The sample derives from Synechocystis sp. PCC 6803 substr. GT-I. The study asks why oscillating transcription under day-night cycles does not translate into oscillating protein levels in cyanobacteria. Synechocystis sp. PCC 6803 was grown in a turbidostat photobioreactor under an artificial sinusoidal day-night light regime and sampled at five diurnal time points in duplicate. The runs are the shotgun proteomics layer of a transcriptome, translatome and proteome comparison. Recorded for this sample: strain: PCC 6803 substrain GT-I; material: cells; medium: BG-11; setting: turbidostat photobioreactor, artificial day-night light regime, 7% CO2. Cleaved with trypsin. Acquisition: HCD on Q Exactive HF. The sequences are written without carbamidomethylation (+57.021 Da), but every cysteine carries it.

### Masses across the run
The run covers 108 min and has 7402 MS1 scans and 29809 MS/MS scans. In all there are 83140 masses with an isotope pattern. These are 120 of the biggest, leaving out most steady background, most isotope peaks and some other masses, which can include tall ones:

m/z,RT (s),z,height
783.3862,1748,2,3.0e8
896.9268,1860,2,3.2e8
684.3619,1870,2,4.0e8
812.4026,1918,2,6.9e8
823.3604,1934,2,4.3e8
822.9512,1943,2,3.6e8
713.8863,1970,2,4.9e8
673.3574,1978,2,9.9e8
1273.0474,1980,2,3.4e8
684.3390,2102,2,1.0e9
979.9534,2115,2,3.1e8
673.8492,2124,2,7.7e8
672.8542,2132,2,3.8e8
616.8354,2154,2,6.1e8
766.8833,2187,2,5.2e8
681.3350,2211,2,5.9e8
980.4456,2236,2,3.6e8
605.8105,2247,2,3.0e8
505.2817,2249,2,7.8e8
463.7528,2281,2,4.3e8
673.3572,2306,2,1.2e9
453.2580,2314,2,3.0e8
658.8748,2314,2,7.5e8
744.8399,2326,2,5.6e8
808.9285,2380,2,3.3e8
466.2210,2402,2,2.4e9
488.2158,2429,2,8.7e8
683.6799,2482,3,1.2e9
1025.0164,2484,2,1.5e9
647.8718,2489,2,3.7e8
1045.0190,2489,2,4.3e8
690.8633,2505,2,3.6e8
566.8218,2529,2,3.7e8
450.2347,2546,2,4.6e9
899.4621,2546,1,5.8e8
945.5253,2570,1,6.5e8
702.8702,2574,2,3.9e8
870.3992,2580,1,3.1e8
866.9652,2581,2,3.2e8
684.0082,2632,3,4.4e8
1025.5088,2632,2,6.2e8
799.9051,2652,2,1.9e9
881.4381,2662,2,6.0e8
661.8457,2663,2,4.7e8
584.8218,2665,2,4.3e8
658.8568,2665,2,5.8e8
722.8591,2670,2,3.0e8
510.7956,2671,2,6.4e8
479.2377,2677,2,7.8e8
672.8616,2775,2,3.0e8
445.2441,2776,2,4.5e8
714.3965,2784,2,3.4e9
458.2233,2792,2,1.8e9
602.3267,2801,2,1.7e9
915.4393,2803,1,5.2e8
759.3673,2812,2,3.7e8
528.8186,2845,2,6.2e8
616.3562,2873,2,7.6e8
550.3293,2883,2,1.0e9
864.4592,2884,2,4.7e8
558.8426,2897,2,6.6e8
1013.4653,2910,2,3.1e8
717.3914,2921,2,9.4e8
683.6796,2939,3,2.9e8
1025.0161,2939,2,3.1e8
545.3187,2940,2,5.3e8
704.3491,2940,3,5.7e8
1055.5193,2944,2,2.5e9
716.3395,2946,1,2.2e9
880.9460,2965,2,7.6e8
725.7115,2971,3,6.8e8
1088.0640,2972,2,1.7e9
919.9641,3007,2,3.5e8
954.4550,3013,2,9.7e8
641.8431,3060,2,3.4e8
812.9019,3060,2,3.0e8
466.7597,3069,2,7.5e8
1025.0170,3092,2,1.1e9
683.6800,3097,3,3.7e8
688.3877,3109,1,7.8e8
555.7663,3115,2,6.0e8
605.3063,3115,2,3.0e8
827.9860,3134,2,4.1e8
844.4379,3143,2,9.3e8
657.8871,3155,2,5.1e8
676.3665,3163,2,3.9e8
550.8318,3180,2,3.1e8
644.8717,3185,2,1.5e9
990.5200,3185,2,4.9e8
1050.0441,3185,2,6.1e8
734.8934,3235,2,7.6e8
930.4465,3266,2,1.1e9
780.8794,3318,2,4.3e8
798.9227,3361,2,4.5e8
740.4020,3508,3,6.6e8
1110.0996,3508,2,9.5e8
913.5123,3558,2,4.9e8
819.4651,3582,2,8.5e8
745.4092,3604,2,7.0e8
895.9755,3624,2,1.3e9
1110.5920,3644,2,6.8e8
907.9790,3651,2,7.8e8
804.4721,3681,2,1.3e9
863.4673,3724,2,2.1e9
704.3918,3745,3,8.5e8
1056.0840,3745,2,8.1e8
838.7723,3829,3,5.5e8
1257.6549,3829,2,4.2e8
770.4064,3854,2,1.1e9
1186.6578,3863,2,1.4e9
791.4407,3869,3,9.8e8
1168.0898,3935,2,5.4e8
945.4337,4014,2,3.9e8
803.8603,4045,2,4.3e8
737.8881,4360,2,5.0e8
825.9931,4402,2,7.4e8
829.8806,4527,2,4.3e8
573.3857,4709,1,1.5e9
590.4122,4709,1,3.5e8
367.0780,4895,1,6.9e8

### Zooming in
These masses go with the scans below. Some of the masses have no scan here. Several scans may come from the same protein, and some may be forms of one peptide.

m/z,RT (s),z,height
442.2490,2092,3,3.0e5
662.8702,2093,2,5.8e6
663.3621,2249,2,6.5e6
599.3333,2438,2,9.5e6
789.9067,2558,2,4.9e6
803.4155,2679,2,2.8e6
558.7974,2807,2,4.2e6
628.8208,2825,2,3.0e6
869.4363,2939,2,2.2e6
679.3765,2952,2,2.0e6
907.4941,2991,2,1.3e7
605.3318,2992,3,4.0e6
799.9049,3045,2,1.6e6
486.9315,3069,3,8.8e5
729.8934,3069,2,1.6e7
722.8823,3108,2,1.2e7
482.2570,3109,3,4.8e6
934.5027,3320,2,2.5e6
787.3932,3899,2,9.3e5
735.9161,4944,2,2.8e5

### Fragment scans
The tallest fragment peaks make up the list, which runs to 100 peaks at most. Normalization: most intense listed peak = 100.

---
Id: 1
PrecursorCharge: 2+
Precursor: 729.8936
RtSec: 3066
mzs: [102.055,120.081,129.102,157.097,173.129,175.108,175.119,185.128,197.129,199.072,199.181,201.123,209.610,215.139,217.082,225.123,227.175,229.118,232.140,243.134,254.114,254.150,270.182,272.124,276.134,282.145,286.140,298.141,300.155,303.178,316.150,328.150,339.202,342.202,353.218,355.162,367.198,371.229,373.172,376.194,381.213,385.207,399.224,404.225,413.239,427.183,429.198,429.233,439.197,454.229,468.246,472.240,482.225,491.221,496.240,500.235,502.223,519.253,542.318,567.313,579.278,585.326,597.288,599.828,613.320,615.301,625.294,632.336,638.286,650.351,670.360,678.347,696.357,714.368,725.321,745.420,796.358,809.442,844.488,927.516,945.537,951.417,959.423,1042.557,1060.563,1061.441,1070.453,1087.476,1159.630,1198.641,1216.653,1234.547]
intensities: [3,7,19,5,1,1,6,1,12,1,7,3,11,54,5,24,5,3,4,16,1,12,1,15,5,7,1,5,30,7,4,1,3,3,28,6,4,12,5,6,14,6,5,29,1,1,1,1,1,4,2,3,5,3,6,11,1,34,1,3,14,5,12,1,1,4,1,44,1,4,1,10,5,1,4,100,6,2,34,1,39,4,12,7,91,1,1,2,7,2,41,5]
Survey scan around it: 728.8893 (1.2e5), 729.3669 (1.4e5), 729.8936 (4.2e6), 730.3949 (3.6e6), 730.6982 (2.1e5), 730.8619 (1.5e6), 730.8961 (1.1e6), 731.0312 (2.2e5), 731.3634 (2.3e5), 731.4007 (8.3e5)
Candidate: ELGVDTVLIDTAGR
Probability: 99%
Source protein: Signal recognition particle protein (ffh, P74214)
Explained peaks: 102.055 a1, 129.102 internal GV-CO, 157.097 internal GV, 173.129 internal TV-CO, 175.119 y1, 199.072 internal DT-H2O, 199.181 internal LI-CO, 201.123 internal TV, 215.139 a2, 217.082 internal DT, 225.123 b2-H2O, 227.175 internal LI, 229.118 internal ID, 232.140 y2, 243.134 b2, 270.182 internal LGV, 272.124 internal GVD, 282.145 b3-H2O, 298.141 internal VDT-H2O, 300.155 b3, 303.178 y3, 316.150 internal VDT, 342.202 internal LID, 371.229 a4, 373.172 internal GVDT, 381.213 b4-H2O, 385.207 internal LGVD, 399.224 b4, 404.225 y4, 429.233 internal DTVL, 496.240 b5-H2O, 502.223 y5-NH3, 519.253 y5, 597.288 b6-H2O, 599.828 y12-H2O++, 615.301 b6, 632.336 y6, 696.357 b7-H2O, 714.368 b7, 745.420 y7, 809.442 b8-H2O, 844.488 y8, 945.537 y9, 1042.557 y10-H2O, 1060.563 y10, 1159.630 y11, 1198.641 y12-H2O, 1216.653 y12

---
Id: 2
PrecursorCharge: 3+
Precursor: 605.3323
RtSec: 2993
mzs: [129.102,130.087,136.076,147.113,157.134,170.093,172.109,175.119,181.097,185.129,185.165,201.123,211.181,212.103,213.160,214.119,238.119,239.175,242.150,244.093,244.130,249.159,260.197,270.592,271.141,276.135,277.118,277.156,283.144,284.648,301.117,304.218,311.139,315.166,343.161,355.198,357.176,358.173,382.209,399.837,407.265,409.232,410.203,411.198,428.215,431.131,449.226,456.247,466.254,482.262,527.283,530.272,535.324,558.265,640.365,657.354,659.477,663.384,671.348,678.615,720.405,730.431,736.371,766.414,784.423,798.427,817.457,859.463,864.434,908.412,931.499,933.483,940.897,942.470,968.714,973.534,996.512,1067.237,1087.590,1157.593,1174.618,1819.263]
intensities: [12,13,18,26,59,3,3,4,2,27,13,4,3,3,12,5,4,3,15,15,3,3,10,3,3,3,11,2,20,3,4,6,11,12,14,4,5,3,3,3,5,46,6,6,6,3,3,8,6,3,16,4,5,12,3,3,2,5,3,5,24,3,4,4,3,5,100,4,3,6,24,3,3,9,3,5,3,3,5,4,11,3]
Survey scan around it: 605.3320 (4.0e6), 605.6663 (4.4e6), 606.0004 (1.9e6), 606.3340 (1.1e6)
Candidate: ALGADVISGVNPGQQFIK
Probability: 99%
Source protein: Signal recognition particle protein (ffh, P74214)
Explained peaks: 129.102 y1-H2O, 130.087 y1-NH3, 147.113 y1, 157.134 a2, 185.129 b2, 185.165 internal VI-CO, 201.123 internal IS, 212.103 internal NP, 213.160 internal VI, 214.119 internal VN, 242.150 b3, 244.093 internal GAD, 244.130 internal SGV, 260.197 y2, 271.141 internal GVN, 276.135 internal QF, 343.161 internal GADV, 357.176 internal LGAD, 358.173 internal SGVN, 407.265 y3, 409.232 y7++, 410.203 b5-H2O, 411.198 internal PGQQ, 428.215 b5, 466.254 y8++, 527.283 b6, 535.324 y4, 558.265 internal PGQQF, 640.365 b7, 663.384 y5, 671.348 internal PGQQFI, 720.405 y6, 766.414 b9-H2O, 784.423 b9, 817.457 y7, 931.499 y8, 1087.590 y10, 1157.593 y11-NH3, 1174.618 y11

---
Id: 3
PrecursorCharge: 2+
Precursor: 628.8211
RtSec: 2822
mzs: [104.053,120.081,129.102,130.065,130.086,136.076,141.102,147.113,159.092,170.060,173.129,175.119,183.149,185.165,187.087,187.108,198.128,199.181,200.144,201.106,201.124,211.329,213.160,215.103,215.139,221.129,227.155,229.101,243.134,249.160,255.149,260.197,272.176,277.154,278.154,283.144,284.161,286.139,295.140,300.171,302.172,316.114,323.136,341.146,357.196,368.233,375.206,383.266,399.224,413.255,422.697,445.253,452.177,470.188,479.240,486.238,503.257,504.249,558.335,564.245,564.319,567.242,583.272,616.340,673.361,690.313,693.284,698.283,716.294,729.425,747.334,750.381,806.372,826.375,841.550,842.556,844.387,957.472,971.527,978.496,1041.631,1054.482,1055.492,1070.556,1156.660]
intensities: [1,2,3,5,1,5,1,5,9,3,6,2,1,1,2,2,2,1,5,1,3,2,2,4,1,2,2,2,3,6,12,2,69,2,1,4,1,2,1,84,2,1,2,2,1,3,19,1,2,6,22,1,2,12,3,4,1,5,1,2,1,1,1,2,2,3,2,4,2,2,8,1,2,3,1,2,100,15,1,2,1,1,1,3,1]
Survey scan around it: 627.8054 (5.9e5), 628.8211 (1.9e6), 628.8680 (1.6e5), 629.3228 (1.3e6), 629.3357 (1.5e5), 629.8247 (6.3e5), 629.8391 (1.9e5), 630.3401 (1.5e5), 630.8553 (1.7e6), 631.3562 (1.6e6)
Candidate: WLIPGGEEPMK
Probability: 99%
Source protein: Slr1616 protein (slr1616, P72894)
Explained peaks: 104.053 imm M, 129.102 y1-H2O, 130.086 y1-NH3, 147.113 y1, 159.092 imm W, 201.106 internal PM-CO, 229.101 internal PM, 272.176 a2, 278.154 y2, 300.171 b2, 316.114 internal GEE, 341.146 internal PGGE, 357.196 y3-H2O, 375.206 y3, 413.255 b3, 422.697 y8++, 470.188 internal PGGEE, 479.240 y9++, 486.238 y4-H2O, 504.249 y4, 567.242 internal PGGEEP, 690.313 y6, 747.334 y7, 826.375 y8-H2O, 844.387 y8, 957.472 y9, 1070.556 y10
Apparently also in the isolation window: SLTFLEGMNDK (2+, m/z 627.80): 201.124 b2, 302.172 b3, 564.245 y5, 693.284 y6, 806.372 y7, 1054.482 y9

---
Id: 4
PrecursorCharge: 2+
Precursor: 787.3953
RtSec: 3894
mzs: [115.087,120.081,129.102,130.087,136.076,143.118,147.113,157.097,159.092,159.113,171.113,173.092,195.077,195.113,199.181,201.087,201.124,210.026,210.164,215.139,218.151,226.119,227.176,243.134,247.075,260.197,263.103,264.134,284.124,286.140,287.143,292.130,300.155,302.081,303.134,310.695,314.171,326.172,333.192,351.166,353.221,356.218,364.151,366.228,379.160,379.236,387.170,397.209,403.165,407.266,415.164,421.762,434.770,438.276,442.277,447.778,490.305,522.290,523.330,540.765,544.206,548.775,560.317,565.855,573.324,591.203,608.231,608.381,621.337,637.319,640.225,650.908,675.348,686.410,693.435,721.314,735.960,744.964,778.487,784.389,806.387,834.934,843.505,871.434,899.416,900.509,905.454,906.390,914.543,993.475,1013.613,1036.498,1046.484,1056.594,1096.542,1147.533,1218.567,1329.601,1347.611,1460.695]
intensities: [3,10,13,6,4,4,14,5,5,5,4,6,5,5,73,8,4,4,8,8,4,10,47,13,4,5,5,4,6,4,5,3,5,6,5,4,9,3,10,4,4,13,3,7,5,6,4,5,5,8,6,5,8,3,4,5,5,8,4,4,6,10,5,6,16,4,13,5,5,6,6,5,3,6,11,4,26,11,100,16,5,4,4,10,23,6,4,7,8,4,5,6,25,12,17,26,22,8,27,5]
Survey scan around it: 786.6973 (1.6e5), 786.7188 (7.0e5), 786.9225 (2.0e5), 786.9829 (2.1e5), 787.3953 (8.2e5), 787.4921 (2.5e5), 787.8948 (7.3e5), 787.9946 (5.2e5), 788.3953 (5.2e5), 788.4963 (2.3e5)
Candidate: ILEATFDFDDFIK
Probability: 99%
Source protein: Signal recognition particle protein (ffh, P74214)
Explained peaks: 120.081 imm F, 129.102 y1-H2O, 130.087 y1-NH3, 147.113 y1, 199.181 a2, 227.176 b2, 260.197 y2, 314.171 internal LEA, 356.218 b3, 364.151 internal TFD, 407.266 y3, 522.290 y4, 637.319 y5, 784.389 y6, 899.416 y7, 1046.484 y8, 1147.533 y9, 1218.567 y10, 1329.601 y11-H2O, 1347.611 y11, 1460.695 y12

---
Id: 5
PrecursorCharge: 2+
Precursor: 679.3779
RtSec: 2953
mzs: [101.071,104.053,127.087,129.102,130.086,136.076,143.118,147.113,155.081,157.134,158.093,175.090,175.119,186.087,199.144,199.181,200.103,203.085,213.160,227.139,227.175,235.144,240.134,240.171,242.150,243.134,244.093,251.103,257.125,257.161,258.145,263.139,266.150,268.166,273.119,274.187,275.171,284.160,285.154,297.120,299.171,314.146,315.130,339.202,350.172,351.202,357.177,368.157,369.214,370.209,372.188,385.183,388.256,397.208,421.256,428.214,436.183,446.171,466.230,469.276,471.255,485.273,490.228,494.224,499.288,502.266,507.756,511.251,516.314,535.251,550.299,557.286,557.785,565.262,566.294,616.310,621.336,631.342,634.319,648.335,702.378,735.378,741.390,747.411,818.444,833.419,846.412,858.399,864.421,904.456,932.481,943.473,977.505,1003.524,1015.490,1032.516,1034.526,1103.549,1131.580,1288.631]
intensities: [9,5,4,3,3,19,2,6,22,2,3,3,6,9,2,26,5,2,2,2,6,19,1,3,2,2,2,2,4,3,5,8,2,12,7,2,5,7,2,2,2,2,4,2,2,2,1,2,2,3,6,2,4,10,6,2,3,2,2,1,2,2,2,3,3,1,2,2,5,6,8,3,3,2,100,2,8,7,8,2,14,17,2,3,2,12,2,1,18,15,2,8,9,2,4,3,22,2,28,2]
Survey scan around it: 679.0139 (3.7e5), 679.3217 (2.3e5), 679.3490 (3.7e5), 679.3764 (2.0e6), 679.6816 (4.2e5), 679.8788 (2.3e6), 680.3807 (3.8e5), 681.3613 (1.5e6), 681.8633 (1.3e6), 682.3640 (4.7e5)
Candidate: LIPGLENAEFVR
Probability: 99%
Source protein: Methylenetetrahydrofolate--tRNA-(uracil-5-)-methyltransferase TrmFO (trmFO, Q55692)
Explained peaks: 127.087 internal PG-CO, 155.081 internal PG, 158.093 y1-NH3, 175.119 y1, 186.087 internal NA, 199.181 a2, 227.175 b2, 243.134 internal LE, 244.093 internal EN, 257.161 y2-NH3, 268.166 internal IPG, 274.187 y2, 297.120 internal ENA-H2O, 315.130 internal ENA, 357.177 internal LEN, 397.208 internal PGLE, 421.256 y3, 428.214 internal LENA, 511.251 internal PGLEN, 550.299 y4, 557.286 y10-H2O++, 557.785 y10-NH3++, 566.294 y10++, 621.336 y5, 735.378 y6, 846.412 y7-H2O, 864.421 y7, 977.505 y8, 1034.526 y9, 1131.580 y10
Apparently also in the isolation window: VYSGQVIANAQAMADQLQK (3+, m/z 679.01): 147.113 y1, 263.139 b2, 275.171 y2, 350.172 b3, 388.256 y3, 516.314 y4, 535.251 b5, 631.342 y5, 634.319 b6, 702.378 y6, 818.444 b8, 833.419 y7, 904.456 y8, 932.481 b9, 1003.524 b10, 1032.516 y9, 1103.549 y10, 1288.631 y12

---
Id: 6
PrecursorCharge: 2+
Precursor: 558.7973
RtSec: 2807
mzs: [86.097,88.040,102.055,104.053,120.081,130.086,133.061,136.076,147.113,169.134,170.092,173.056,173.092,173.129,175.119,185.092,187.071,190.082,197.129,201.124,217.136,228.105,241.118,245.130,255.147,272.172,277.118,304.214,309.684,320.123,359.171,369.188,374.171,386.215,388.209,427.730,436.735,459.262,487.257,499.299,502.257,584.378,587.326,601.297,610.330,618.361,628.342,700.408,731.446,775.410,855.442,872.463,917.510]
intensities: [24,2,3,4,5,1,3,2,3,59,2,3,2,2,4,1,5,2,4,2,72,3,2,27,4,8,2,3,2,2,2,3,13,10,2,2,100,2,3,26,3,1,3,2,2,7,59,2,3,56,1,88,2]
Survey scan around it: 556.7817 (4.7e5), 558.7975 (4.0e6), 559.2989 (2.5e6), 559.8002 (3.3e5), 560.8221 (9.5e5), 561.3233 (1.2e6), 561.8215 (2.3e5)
Candidate: LMPFEINPR
Probability: 99%
Source protein: Slr1616 protein (slr1616, P72894)
Explained peaks: 86.097 imm L/I, 102.055 imm E, 104.053 imm M, 120.081 imm F, 175.119 y1, 217.136 a2, 245.130 b2, 255.147 y2-NH3, 272.172 y2, 277.118 internal FE, 369.188 y3-NH3, 374.171 internal PFE, 386.215 y3, 388.209 y6++, 427.730 y7-H2O++, 436.735 y7++, 487.257 internal PFEI, 499.299 y4, 502.257 y8++, 601.297 internal PFEIN, 610.330 y5-H2O, 628.342 y5, 775.410 y6, 855.442 y7-NH3, 872.463 y7

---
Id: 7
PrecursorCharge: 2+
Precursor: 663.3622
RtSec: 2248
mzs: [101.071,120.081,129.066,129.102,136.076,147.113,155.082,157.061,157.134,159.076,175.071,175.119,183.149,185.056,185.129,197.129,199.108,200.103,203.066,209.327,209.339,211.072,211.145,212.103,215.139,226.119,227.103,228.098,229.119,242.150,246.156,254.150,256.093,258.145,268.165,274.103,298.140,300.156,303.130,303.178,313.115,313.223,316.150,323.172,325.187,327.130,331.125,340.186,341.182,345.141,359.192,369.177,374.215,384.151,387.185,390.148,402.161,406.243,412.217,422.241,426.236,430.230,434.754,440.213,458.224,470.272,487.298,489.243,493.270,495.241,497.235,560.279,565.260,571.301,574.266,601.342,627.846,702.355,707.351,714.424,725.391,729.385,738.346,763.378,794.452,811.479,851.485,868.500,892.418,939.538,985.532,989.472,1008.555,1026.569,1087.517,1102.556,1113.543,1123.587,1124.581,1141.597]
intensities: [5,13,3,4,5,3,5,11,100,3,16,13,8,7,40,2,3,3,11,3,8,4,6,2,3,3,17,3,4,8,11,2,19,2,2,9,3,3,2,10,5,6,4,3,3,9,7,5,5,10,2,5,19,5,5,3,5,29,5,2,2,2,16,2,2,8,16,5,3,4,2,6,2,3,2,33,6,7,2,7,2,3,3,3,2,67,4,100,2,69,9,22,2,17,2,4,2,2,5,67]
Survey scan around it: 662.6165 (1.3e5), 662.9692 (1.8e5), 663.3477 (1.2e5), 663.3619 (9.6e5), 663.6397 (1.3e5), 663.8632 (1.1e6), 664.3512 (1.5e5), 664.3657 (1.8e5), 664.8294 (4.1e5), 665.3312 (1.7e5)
Candidate: ALN(+0.98)SAGPINIQAR
Probability: 99%
Source protein: Slr1616 protein (slr1616, P72894)
Explained peaks: 101.071 imm Q, 129.066 internal AG, 155.082 internal GP, 157.134 a2, 159.076 internal SA, 175.071 internal N(+0.98)S-CO, 175.119 y1, 183.149 internal PI-CO, 185.056 internal N(+0.98)S-H2O, 185.129 b2, 200.103 internal QA, 203.066 internal N(+0.98)S, 211.145 internal PI, 226.119 internal AGP, 229.119 internal LN(+0.98), 242.150 internal IQ, 246.156 y2, 256.093 internal N(+0.98)SA-H2O, 268.165 internal GPI, 274.103 internal N(+0.98)SA, 298.140 internal LN(+0.98)S-H2O, 300.156 b3, 316.150 internal LN(+0.98)S, 325.187 internal PIN, 331.125 internal N(+0.98)SAG, 359.192 a4, 369.177 b4-H2O, 374.215 y3, 387.185 b4, 406.243 y7++, 426.236 y8-NH3++, 430.230 a5, 434.754 y8++, 440.213 b5-H2O, 458.224 b5, 470.272 y9++, 487.298 y4, 497.235 b6-H2O, 571.301 y11++, 601.342 y5, 627.846 y12++, 714.424 y6, 794.452 y7-NH3, 811.479 y7, 868.500 y8, 939.538 y9, 1008.555 y10-H2O, 1026.569 y10, 1123.587 y11-H2O, 1141.597 y11

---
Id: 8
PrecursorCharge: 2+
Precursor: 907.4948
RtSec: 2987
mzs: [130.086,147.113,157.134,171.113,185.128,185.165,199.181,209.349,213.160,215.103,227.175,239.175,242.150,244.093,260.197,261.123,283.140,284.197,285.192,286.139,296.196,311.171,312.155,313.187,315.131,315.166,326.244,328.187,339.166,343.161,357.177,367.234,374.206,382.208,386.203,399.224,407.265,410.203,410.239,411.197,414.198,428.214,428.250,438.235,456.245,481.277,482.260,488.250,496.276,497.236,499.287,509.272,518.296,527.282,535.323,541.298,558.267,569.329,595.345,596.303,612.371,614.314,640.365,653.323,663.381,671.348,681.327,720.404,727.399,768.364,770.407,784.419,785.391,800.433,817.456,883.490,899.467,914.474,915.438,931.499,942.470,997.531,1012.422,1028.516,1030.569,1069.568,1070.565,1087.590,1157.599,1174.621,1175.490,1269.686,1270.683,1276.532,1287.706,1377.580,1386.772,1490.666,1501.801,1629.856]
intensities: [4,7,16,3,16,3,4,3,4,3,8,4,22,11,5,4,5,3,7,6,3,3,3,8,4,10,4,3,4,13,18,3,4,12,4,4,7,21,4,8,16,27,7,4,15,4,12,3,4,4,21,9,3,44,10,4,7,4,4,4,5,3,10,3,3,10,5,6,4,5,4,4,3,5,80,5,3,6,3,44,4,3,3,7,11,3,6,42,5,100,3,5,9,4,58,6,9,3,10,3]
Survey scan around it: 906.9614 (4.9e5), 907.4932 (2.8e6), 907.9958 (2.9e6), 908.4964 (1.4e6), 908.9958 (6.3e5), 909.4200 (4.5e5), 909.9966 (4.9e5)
The same neutral mass as scan 2, at another charge and at about the same time. Recurring here: scan 2's y3, y4, y5, y6, y7, y8, y10 and y11.
Candidate: ALGADVISGVNPGQQFIK
Probability: 99%
Source protein: Signal recognition particle protein (ffh, P74214)
Explained peaks: 130.086 y1-NH3, 147.113 y1, 157.134 a2, 171.113 internal LG, 185.128 b2, 185.165 internal VI-CO, 213.160 internal VI, 215.103 internal DV, 242.150 b3, 244.093 internal GAD, 260.197 y2, 283.140 internal PGQ, 285.192 a4, 286.139 internal ADV, 311.171 internal VNP, 313.187 b4, 328.187 internal DVI, 343.161 internal GADV, 357.177 internal LGAD, 399.224 internal ADVI, 407.265 y3, 410.203 b5-H2O, 411.197 internal PGQQ, 428.214 b5, 499.287 a6, 509.272 b6-H2O, 518.296 y4-NH3, 527.282 b6, 535.323 y4, 558.267 internal PGQQF, 612.371 a7, 640.365 b7, 663.381 y5, 671.348 internal PGQQFI, 720.404 y6, 727.399 b8, 784.419 b9, 800.433 y7-NH3, 817.456 y7, 883.490 b10, 914.474 y8-NH3, 931.499 y8, 997.531 b11, 1030.569 y9, 1070.565 y10-NH3, 1087.590 y10, 1157.599 y11-NH3, 1174.621 y11, 1269.686 y12-H2O, 1270.683 y12-NH3, 1287.706 y12, 1386.772 y13, 1501.801 y14, 1629.856 y16

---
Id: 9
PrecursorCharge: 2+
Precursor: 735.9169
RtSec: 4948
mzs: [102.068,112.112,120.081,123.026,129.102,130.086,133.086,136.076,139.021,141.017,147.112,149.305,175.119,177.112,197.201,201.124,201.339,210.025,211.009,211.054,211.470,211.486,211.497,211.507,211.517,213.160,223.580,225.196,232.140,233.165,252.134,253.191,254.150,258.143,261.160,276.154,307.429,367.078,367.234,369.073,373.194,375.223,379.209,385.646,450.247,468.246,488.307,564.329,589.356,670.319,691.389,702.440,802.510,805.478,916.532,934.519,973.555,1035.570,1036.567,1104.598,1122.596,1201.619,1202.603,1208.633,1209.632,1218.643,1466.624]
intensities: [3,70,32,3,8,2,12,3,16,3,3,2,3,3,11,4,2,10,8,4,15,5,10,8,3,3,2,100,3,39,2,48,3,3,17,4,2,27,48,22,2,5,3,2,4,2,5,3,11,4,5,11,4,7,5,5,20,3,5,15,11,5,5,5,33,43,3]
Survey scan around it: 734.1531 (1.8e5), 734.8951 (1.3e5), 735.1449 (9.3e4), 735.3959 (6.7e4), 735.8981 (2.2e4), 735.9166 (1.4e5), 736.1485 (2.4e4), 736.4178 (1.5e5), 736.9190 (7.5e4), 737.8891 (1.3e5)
Candidate: (+26.02)-ILNMGDVLTLVEK
Probability: 80%
Source protein: Signal recognition particle protein (ffh, P74214), if the peptide is right
Explained peaks: 112.112 a1, 129.102 y1-H2O, 130.086 y1-NH3, 147.112 y1, 213.160 internal VL, 225.196 a2, 253.191 b2, 258.143 y2-H2O, 276.154 y2, 367.234 b3, 375.223 y3, 488.307 y4, 589.356 y5, 670.319 b6, 702.440 y6, 916.532 y8, 973.555 y9, 1104.598 y10, 1201.619 y11-NH3, 1218.643 y11

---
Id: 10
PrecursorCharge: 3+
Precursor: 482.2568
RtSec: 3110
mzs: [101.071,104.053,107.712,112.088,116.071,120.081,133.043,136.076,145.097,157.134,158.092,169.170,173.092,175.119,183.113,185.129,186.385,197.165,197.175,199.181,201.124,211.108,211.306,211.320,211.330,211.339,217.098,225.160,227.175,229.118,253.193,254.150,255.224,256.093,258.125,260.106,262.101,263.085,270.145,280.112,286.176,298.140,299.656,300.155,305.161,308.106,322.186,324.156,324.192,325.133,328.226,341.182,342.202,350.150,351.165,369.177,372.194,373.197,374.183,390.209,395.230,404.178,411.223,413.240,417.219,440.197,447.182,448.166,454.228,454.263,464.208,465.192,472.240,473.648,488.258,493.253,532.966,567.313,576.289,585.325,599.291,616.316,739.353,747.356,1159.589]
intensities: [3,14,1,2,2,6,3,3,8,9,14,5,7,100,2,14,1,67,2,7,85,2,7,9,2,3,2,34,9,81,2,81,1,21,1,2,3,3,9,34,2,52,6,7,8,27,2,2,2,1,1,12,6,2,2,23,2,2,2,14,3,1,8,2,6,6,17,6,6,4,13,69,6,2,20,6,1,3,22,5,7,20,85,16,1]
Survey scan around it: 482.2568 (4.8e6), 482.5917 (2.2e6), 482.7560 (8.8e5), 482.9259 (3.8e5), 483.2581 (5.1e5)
Candidate: TAIADLLMQANQR
Probability: 99%
Source protein: Ssl1533 protein (ssl1533, P74778)
Explained peaks: 101.071 imm Q, 104.053 imm M, 112.088 imm R-NH3, 145.097 a2, 158.092 y1-NH3, 173.092 b2, 175.119 y1, 286.176 b3, 300.155 internal IAD, 342.202 internal DLL, 374.183 y6++, 413.240 internal IADL, 417.219 y3, 454.228 b5-H2O, 472.240 b5, 488.258 y4, 567.313 b6-H2O, 585.325 b6, 599.291 y5-NH3, 616.316 y5, 747.356 y6, 1159.589 y10

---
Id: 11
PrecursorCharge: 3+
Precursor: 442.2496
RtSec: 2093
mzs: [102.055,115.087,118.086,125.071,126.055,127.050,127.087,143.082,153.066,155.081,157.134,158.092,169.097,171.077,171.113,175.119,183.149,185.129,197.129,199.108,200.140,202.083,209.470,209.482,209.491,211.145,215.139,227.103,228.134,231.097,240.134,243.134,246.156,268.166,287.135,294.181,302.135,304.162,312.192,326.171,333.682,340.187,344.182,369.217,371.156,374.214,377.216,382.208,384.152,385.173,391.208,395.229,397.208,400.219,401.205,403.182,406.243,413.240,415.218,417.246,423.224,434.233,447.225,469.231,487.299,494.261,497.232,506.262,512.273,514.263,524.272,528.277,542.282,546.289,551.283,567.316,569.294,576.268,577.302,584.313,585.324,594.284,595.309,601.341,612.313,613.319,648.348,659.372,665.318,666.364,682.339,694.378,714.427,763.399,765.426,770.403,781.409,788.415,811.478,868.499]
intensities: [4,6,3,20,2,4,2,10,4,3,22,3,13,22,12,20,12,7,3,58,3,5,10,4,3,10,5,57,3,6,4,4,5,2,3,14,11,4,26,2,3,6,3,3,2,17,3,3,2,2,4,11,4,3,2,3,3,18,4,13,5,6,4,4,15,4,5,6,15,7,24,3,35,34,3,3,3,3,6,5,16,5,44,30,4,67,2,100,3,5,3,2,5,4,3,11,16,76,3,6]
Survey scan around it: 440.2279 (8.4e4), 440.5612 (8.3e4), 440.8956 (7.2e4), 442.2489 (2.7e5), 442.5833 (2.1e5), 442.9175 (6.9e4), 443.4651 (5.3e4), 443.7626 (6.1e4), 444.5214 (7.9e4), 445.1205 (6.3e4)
Against scan 7, the neutral mass is about 0.98 Da lighter. The peaks in common include scan 7's y2, y3, y4, y5, y6, y7, y7++ and y8.
Candidate: ALNSAGPINIQAR
Probability: 90%
Source protein: Slr1616 protein (slr1616, P72894)
Explained peaks: 157.134 a2, 158.092 y1-NH3, 175.119 y1, 185.129 b2, 246.156 y2, 374.214 y3, 406.243 y7++, 487.299 y4, 497.232 b6-NH3, 514.263 b6, 584.313 y5-NH3, 594.284 b7-NH3, 601.341 y5, 714.427 y6, 811.478 y7, 868.499 y8

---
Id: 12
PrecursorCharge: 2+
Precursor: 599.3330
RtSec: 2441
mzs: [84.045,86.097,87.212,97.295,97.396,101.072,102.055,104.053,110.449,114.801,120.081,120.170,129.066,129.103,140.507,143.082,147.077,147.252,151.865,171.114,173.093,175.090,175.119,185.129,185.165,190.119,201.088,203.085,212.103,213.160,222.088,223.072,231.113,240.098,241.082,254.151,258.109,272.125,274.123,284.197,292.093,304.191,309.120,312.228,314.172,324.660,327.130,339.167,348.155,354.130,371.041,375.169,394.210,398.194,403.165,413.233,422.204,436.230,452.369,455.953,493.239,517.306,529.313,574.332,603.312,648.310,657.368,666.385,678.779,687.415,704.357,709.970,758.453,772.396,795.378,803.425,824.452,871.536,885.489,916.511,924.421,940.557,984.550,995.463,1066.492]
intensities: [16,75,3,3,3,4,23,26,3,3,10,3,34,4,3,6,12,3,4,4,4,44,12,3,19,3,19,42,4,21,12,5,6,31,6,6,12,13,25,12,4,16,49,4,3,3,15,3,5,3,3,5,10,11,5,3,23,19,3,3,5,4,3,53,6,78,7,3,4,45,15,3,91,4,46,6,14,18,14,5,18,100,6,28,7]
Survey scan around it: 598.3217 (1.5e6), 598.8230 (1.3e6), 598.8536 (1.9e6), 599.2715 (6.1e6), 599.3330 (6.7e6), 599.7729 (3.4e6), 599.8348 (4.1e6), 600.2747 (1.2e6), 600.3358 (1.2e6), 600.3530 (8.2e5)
Candidate: NPDLLAKSPSR
Probability: 60%
Other candidates: NPDLALKSPSR (confidence 35%)
Source protein: Signal recognition particle protein (ffh, P74214), if the peptide is right
Explained peaks for the first candidate: 86.097 imm L/I, 175.119 y1, 212.103 b2, 272.125 internal SPS, 309.120 b3-H2O, 327.130 b3, 422.204 b4-H2O, 574.332 y5, 758.453 y7, 871.536 y8
Apparently also in the isolation window: MAAEFPDNFR (2+, m/z 599.27): 203.085 b2, 274.123 b3, 403.165 b4, 436.230 y3, 648.310 y5, 795.378 y6, 924.421 y7, 995.463 y8, 1066.492 y9

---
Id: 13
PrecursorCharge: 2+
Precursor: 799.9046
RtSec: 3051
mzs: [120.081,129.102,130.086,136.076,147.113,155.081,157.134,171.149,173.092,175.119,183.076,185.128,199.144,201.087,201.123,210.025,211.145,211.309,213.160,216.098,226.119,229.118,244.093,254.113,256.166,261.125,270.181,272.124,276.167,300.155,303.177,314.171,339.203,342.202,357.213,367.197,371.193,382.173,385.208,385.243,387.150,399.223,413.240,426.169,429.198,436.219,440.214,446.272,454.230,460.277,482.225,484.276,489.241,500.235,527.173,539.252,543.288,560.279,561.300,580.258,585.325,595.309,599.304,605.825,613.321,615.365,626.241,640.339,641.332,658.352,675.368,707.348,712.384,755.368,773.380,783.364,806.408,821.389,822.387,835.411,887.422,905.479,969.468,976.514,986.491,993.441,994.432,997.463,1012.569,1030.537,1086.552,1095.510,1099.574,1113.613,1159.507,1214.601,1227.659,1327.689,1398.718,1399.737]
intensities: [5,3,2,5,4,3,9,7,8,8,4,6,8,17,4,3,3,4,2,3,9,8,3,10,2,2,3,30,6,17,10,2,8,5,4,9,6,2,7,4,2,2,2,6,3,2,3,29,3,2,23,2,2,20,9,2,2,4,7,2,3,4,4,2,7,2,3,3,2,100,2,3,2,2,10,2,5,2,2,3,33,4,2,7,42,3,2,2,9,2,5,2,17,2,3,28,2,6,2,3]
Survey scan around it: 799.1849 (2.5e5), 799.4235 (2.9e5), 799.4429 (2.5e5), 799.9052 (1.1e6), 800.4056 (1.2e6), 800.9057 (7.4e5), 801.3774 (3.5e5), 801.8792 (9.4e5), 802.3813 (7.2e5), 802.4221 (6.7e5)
Candidate: no peptide assigned
Several fragments fit a peptide of similar m/z: VVATNTPDNLLAELK (2+, m/z 799.44): 147.113 y1, 199.144 b2, 270.181 b3, 460.277 y4, 1012.569 y9, 1113.613 y10, 1227.659 y11, 1399.737 y13

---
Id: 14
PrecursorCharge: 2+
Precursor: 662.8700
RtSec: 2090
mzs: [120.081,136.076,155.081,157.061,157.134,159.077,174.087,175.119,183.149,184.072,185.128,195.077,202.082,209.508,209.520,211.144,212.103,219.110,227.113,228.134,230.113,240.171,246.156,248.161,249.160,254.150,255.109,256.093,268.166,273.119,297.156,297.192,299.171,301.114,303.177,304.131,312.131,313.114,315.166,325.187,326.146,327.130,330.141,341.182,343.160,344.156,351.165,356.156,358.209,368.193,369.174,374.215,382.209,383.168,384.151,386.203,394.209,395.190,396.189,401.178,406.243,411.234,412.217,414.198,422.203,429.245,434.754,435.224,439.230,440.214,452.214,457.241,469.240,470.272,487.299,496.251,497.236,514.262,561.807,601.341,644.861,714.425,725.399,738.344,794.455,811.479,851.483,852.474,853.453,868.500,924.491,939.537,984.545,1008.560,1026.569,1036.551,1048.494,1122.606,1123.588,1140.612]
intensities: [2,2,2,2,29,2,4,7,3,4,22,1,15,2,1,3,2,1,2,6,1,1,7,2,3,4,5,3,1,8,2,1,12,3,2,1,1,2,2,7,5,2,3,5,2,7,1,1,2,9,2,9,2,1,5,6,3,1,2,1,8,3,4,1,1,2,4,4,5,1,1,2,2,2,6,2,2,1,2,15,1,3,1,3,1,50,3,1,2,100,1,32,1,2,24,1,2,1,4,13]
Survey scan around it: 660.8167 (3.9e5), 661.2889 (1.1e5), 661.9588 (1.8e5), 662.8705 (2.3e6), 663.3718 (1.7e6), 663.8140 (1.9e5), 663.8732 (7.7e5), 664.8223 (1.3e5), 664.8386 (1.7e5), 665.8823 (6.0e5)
Same neutral mass as scan 11, in a different charge state and at about the same time. The peaks in common include scan 11's y2, y3, y4, y5, y6, y7, y7++ and y8.
Candidate: ALNSAGPINIQAR
Probability: 99%
Source protein: Slr1616 protein (slr1616, P72894)
Explained peaks: 155.081 internal GP, 157.134 a2, 159.077 internal SA, 174.087 internal NS-CO, 175.119 y1, 183.149 internal PI-CO, 184.072 internal NS-H2O, 185.128 b2, 202.082 internal NS, 211.144 internal PI, 228.134 internal LN, 246.156 y2, 255.109 internal NSA-H2O, 268.166 internal GPI, 273.119 internal NSA, 297.156 internal LNS-H2O, 299.171 b3, 315.166 internal LNS, 325.187 internal PIN, 330.141 internal NSAG, 358.209 a4, 368.193 b4-H2O, 369.174 b4-NH3, 374.215 y3, 382.209 internal GPIN, 386.203 b4, 406.243 y7++, 429.245 a5, 434.754 y8++, 439.230 b5-H2O, 440.214 b5-NH3, 457.241 b5, 470.272 y9++, 487.299 y4, 496.251 b6-H2O, 497.236 b6-NH3, 514.262 b6, 561.807 y11-H2O++, 601.341 y5, 714.425 y6, 794.455 y7-NH3, 811.479 y7, 868.500 y8, 939.537 y9, 1008.560 y10-H2O, 1026.569 y10, 1122.606 y11-H2O, 1123.588 y11-NH3, 1140.612 y11

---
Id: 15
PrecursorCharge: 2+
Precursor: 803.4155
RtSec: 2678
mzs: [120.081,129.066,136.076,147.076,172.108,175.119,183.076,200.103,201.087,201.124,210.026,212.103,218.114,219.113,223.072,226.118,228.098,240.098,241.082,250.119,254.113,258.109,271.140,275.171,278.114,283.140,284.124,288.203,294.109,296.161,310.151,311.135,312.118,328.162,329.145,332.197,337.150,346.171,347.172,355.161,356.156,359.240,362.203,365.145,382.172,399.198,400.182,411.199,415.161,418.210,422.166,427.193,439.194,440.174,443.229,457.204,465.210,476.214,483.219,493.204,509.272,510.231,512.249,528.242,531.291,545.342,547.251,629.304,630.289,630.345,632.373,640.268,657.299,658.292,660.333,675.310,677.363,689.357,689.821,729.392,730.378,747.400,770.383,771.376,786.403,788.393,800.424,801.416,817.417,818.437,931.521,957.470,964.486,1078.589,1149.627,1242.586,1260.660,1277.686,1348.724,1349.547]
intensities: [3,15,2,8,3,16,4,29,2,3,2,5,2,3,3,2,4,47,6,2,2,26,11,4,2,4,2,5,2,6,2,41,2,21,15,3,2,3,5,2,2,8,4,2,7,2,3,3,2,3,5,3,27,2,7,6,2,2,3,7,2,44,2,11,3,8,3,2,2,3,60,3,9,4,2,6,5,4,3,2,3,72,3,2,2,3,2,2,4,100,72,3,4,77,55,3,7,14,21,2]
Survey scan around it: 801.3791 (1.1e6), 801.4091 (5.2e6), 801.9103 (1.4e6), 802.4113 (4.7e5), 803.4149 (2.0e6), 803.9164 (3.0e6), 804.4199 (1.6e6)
Candidate: EQAQAFLAN(+0.98)SSVALR
Probability: 99%
Source protein: Ssl1533 protein (ssl1533, P74778)
Explained peaks: 120.081 imm F, 172.108 internal QA-CO, 175.119 y1, 200.103 internal QA, 219.113 internal AF, 240.098 b2-H2O, 241.082 b2-NH3, 258.109 b2, 271.140 internal AQA, 288.203 y2, 311.135 b3-H2O, 312.118 b3-NH3, 328.162 internal QAQ, 329.145 b3, 332.197 internal AFL, 347.172 internal QAF, 359.240 y3, 399.198 internal QAQA, 418.210 internal AQAF, 439.194 b4-H2O, 440.174 b4-NH3, 457.204 b4, 510.231 b5-H2O, 528.242 b5, 545.342 y5, 630.345 y12-H2O++, 632.373 y6, 657.299 b6-H2O, 675.310 b6, 729.392 y7-H2O, 730.378 y7-NH3, 747.400 y7, 770.383 b7-H2O, 788.393 b7, 800.424 y8-H2O, 801.416 y8-NH3, 818.437 y8, 931.521 y9, 1078.589 y10, 1149.627 y11, 1260.660 y12-NH3, 1277.686 y12, 1348.724 y13

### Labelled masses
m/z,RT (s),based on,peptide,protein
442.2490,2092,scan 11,ALNSAGPINIQAR,Slr1616 protein (P72894)
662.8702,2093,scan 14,ALNSAGPINIQAR,Slr1616 protein (P72894)
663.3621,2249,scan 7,ALN(+0.98)SAGPINIQAR,Slr1616 protein (P72894)
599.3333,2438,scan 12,NPDLLAKSPSR (uncertain),"ffh, if the peptide is right"
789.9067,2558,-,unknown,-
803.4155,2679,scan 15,EQAQAFLAN(+0.98)SSVALR,Ssl1533 protein (P74778)
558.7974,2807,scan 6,LMPFEINPR,Slr1616 protein (P72894)
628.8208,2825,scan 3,WLIPGGEEPMK,Slr1616 protein (P72894)
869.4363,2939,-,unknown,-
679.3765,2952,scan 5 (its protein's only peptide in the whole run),LIPGLENAEFVR,trmFO (rests on one peptide)
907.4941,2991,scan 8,ALGADVISGVNPGQQFIK,ffh
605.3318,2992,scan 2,ALGADVISGVNPGQQFIK,ffh
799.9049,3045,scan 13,unknown,-
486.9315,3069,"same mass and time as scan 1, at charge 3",ELGVDTVLIDTAGR,ffh
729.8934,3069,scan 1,ELGVDTVLIDTAGR,ffh
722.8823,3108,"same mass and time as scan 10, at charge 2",TAIADLLMQANQR,Ssl1533 protein (P74778)
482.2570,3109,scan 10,TAIADLLMQANQR,Ssl1533 protein (P74778)
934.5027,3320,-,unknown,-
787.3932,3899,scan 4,ILEATFDFDDFIK,ffh
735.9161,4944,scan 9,(+26.02)-ILNMGDVLTLVEK (uncertain),"ffh, if the peptide is right"

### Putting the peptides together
- Scans 1, 2, 4 and 8: 3 peptides of Signal recognition particle protein (ffh, P74214). These scans cover residues 59-76, 180-193 and 322-334 of its 482 residues. Scans 9 and 12 may belong here too.
- Scans 3, 6, 7, 11 and 14: 3 peptides of Slr1616 protein (slr1616, P72894). These scans cover residues 76-86, 261-273 and 279-287 of its 341 residues.
- Scans 10 and 15: 2 peptides of Ssl1533 protein (ssl1533, P74778). These scans cover residues 31-45 and 48-60 of its 72 residues.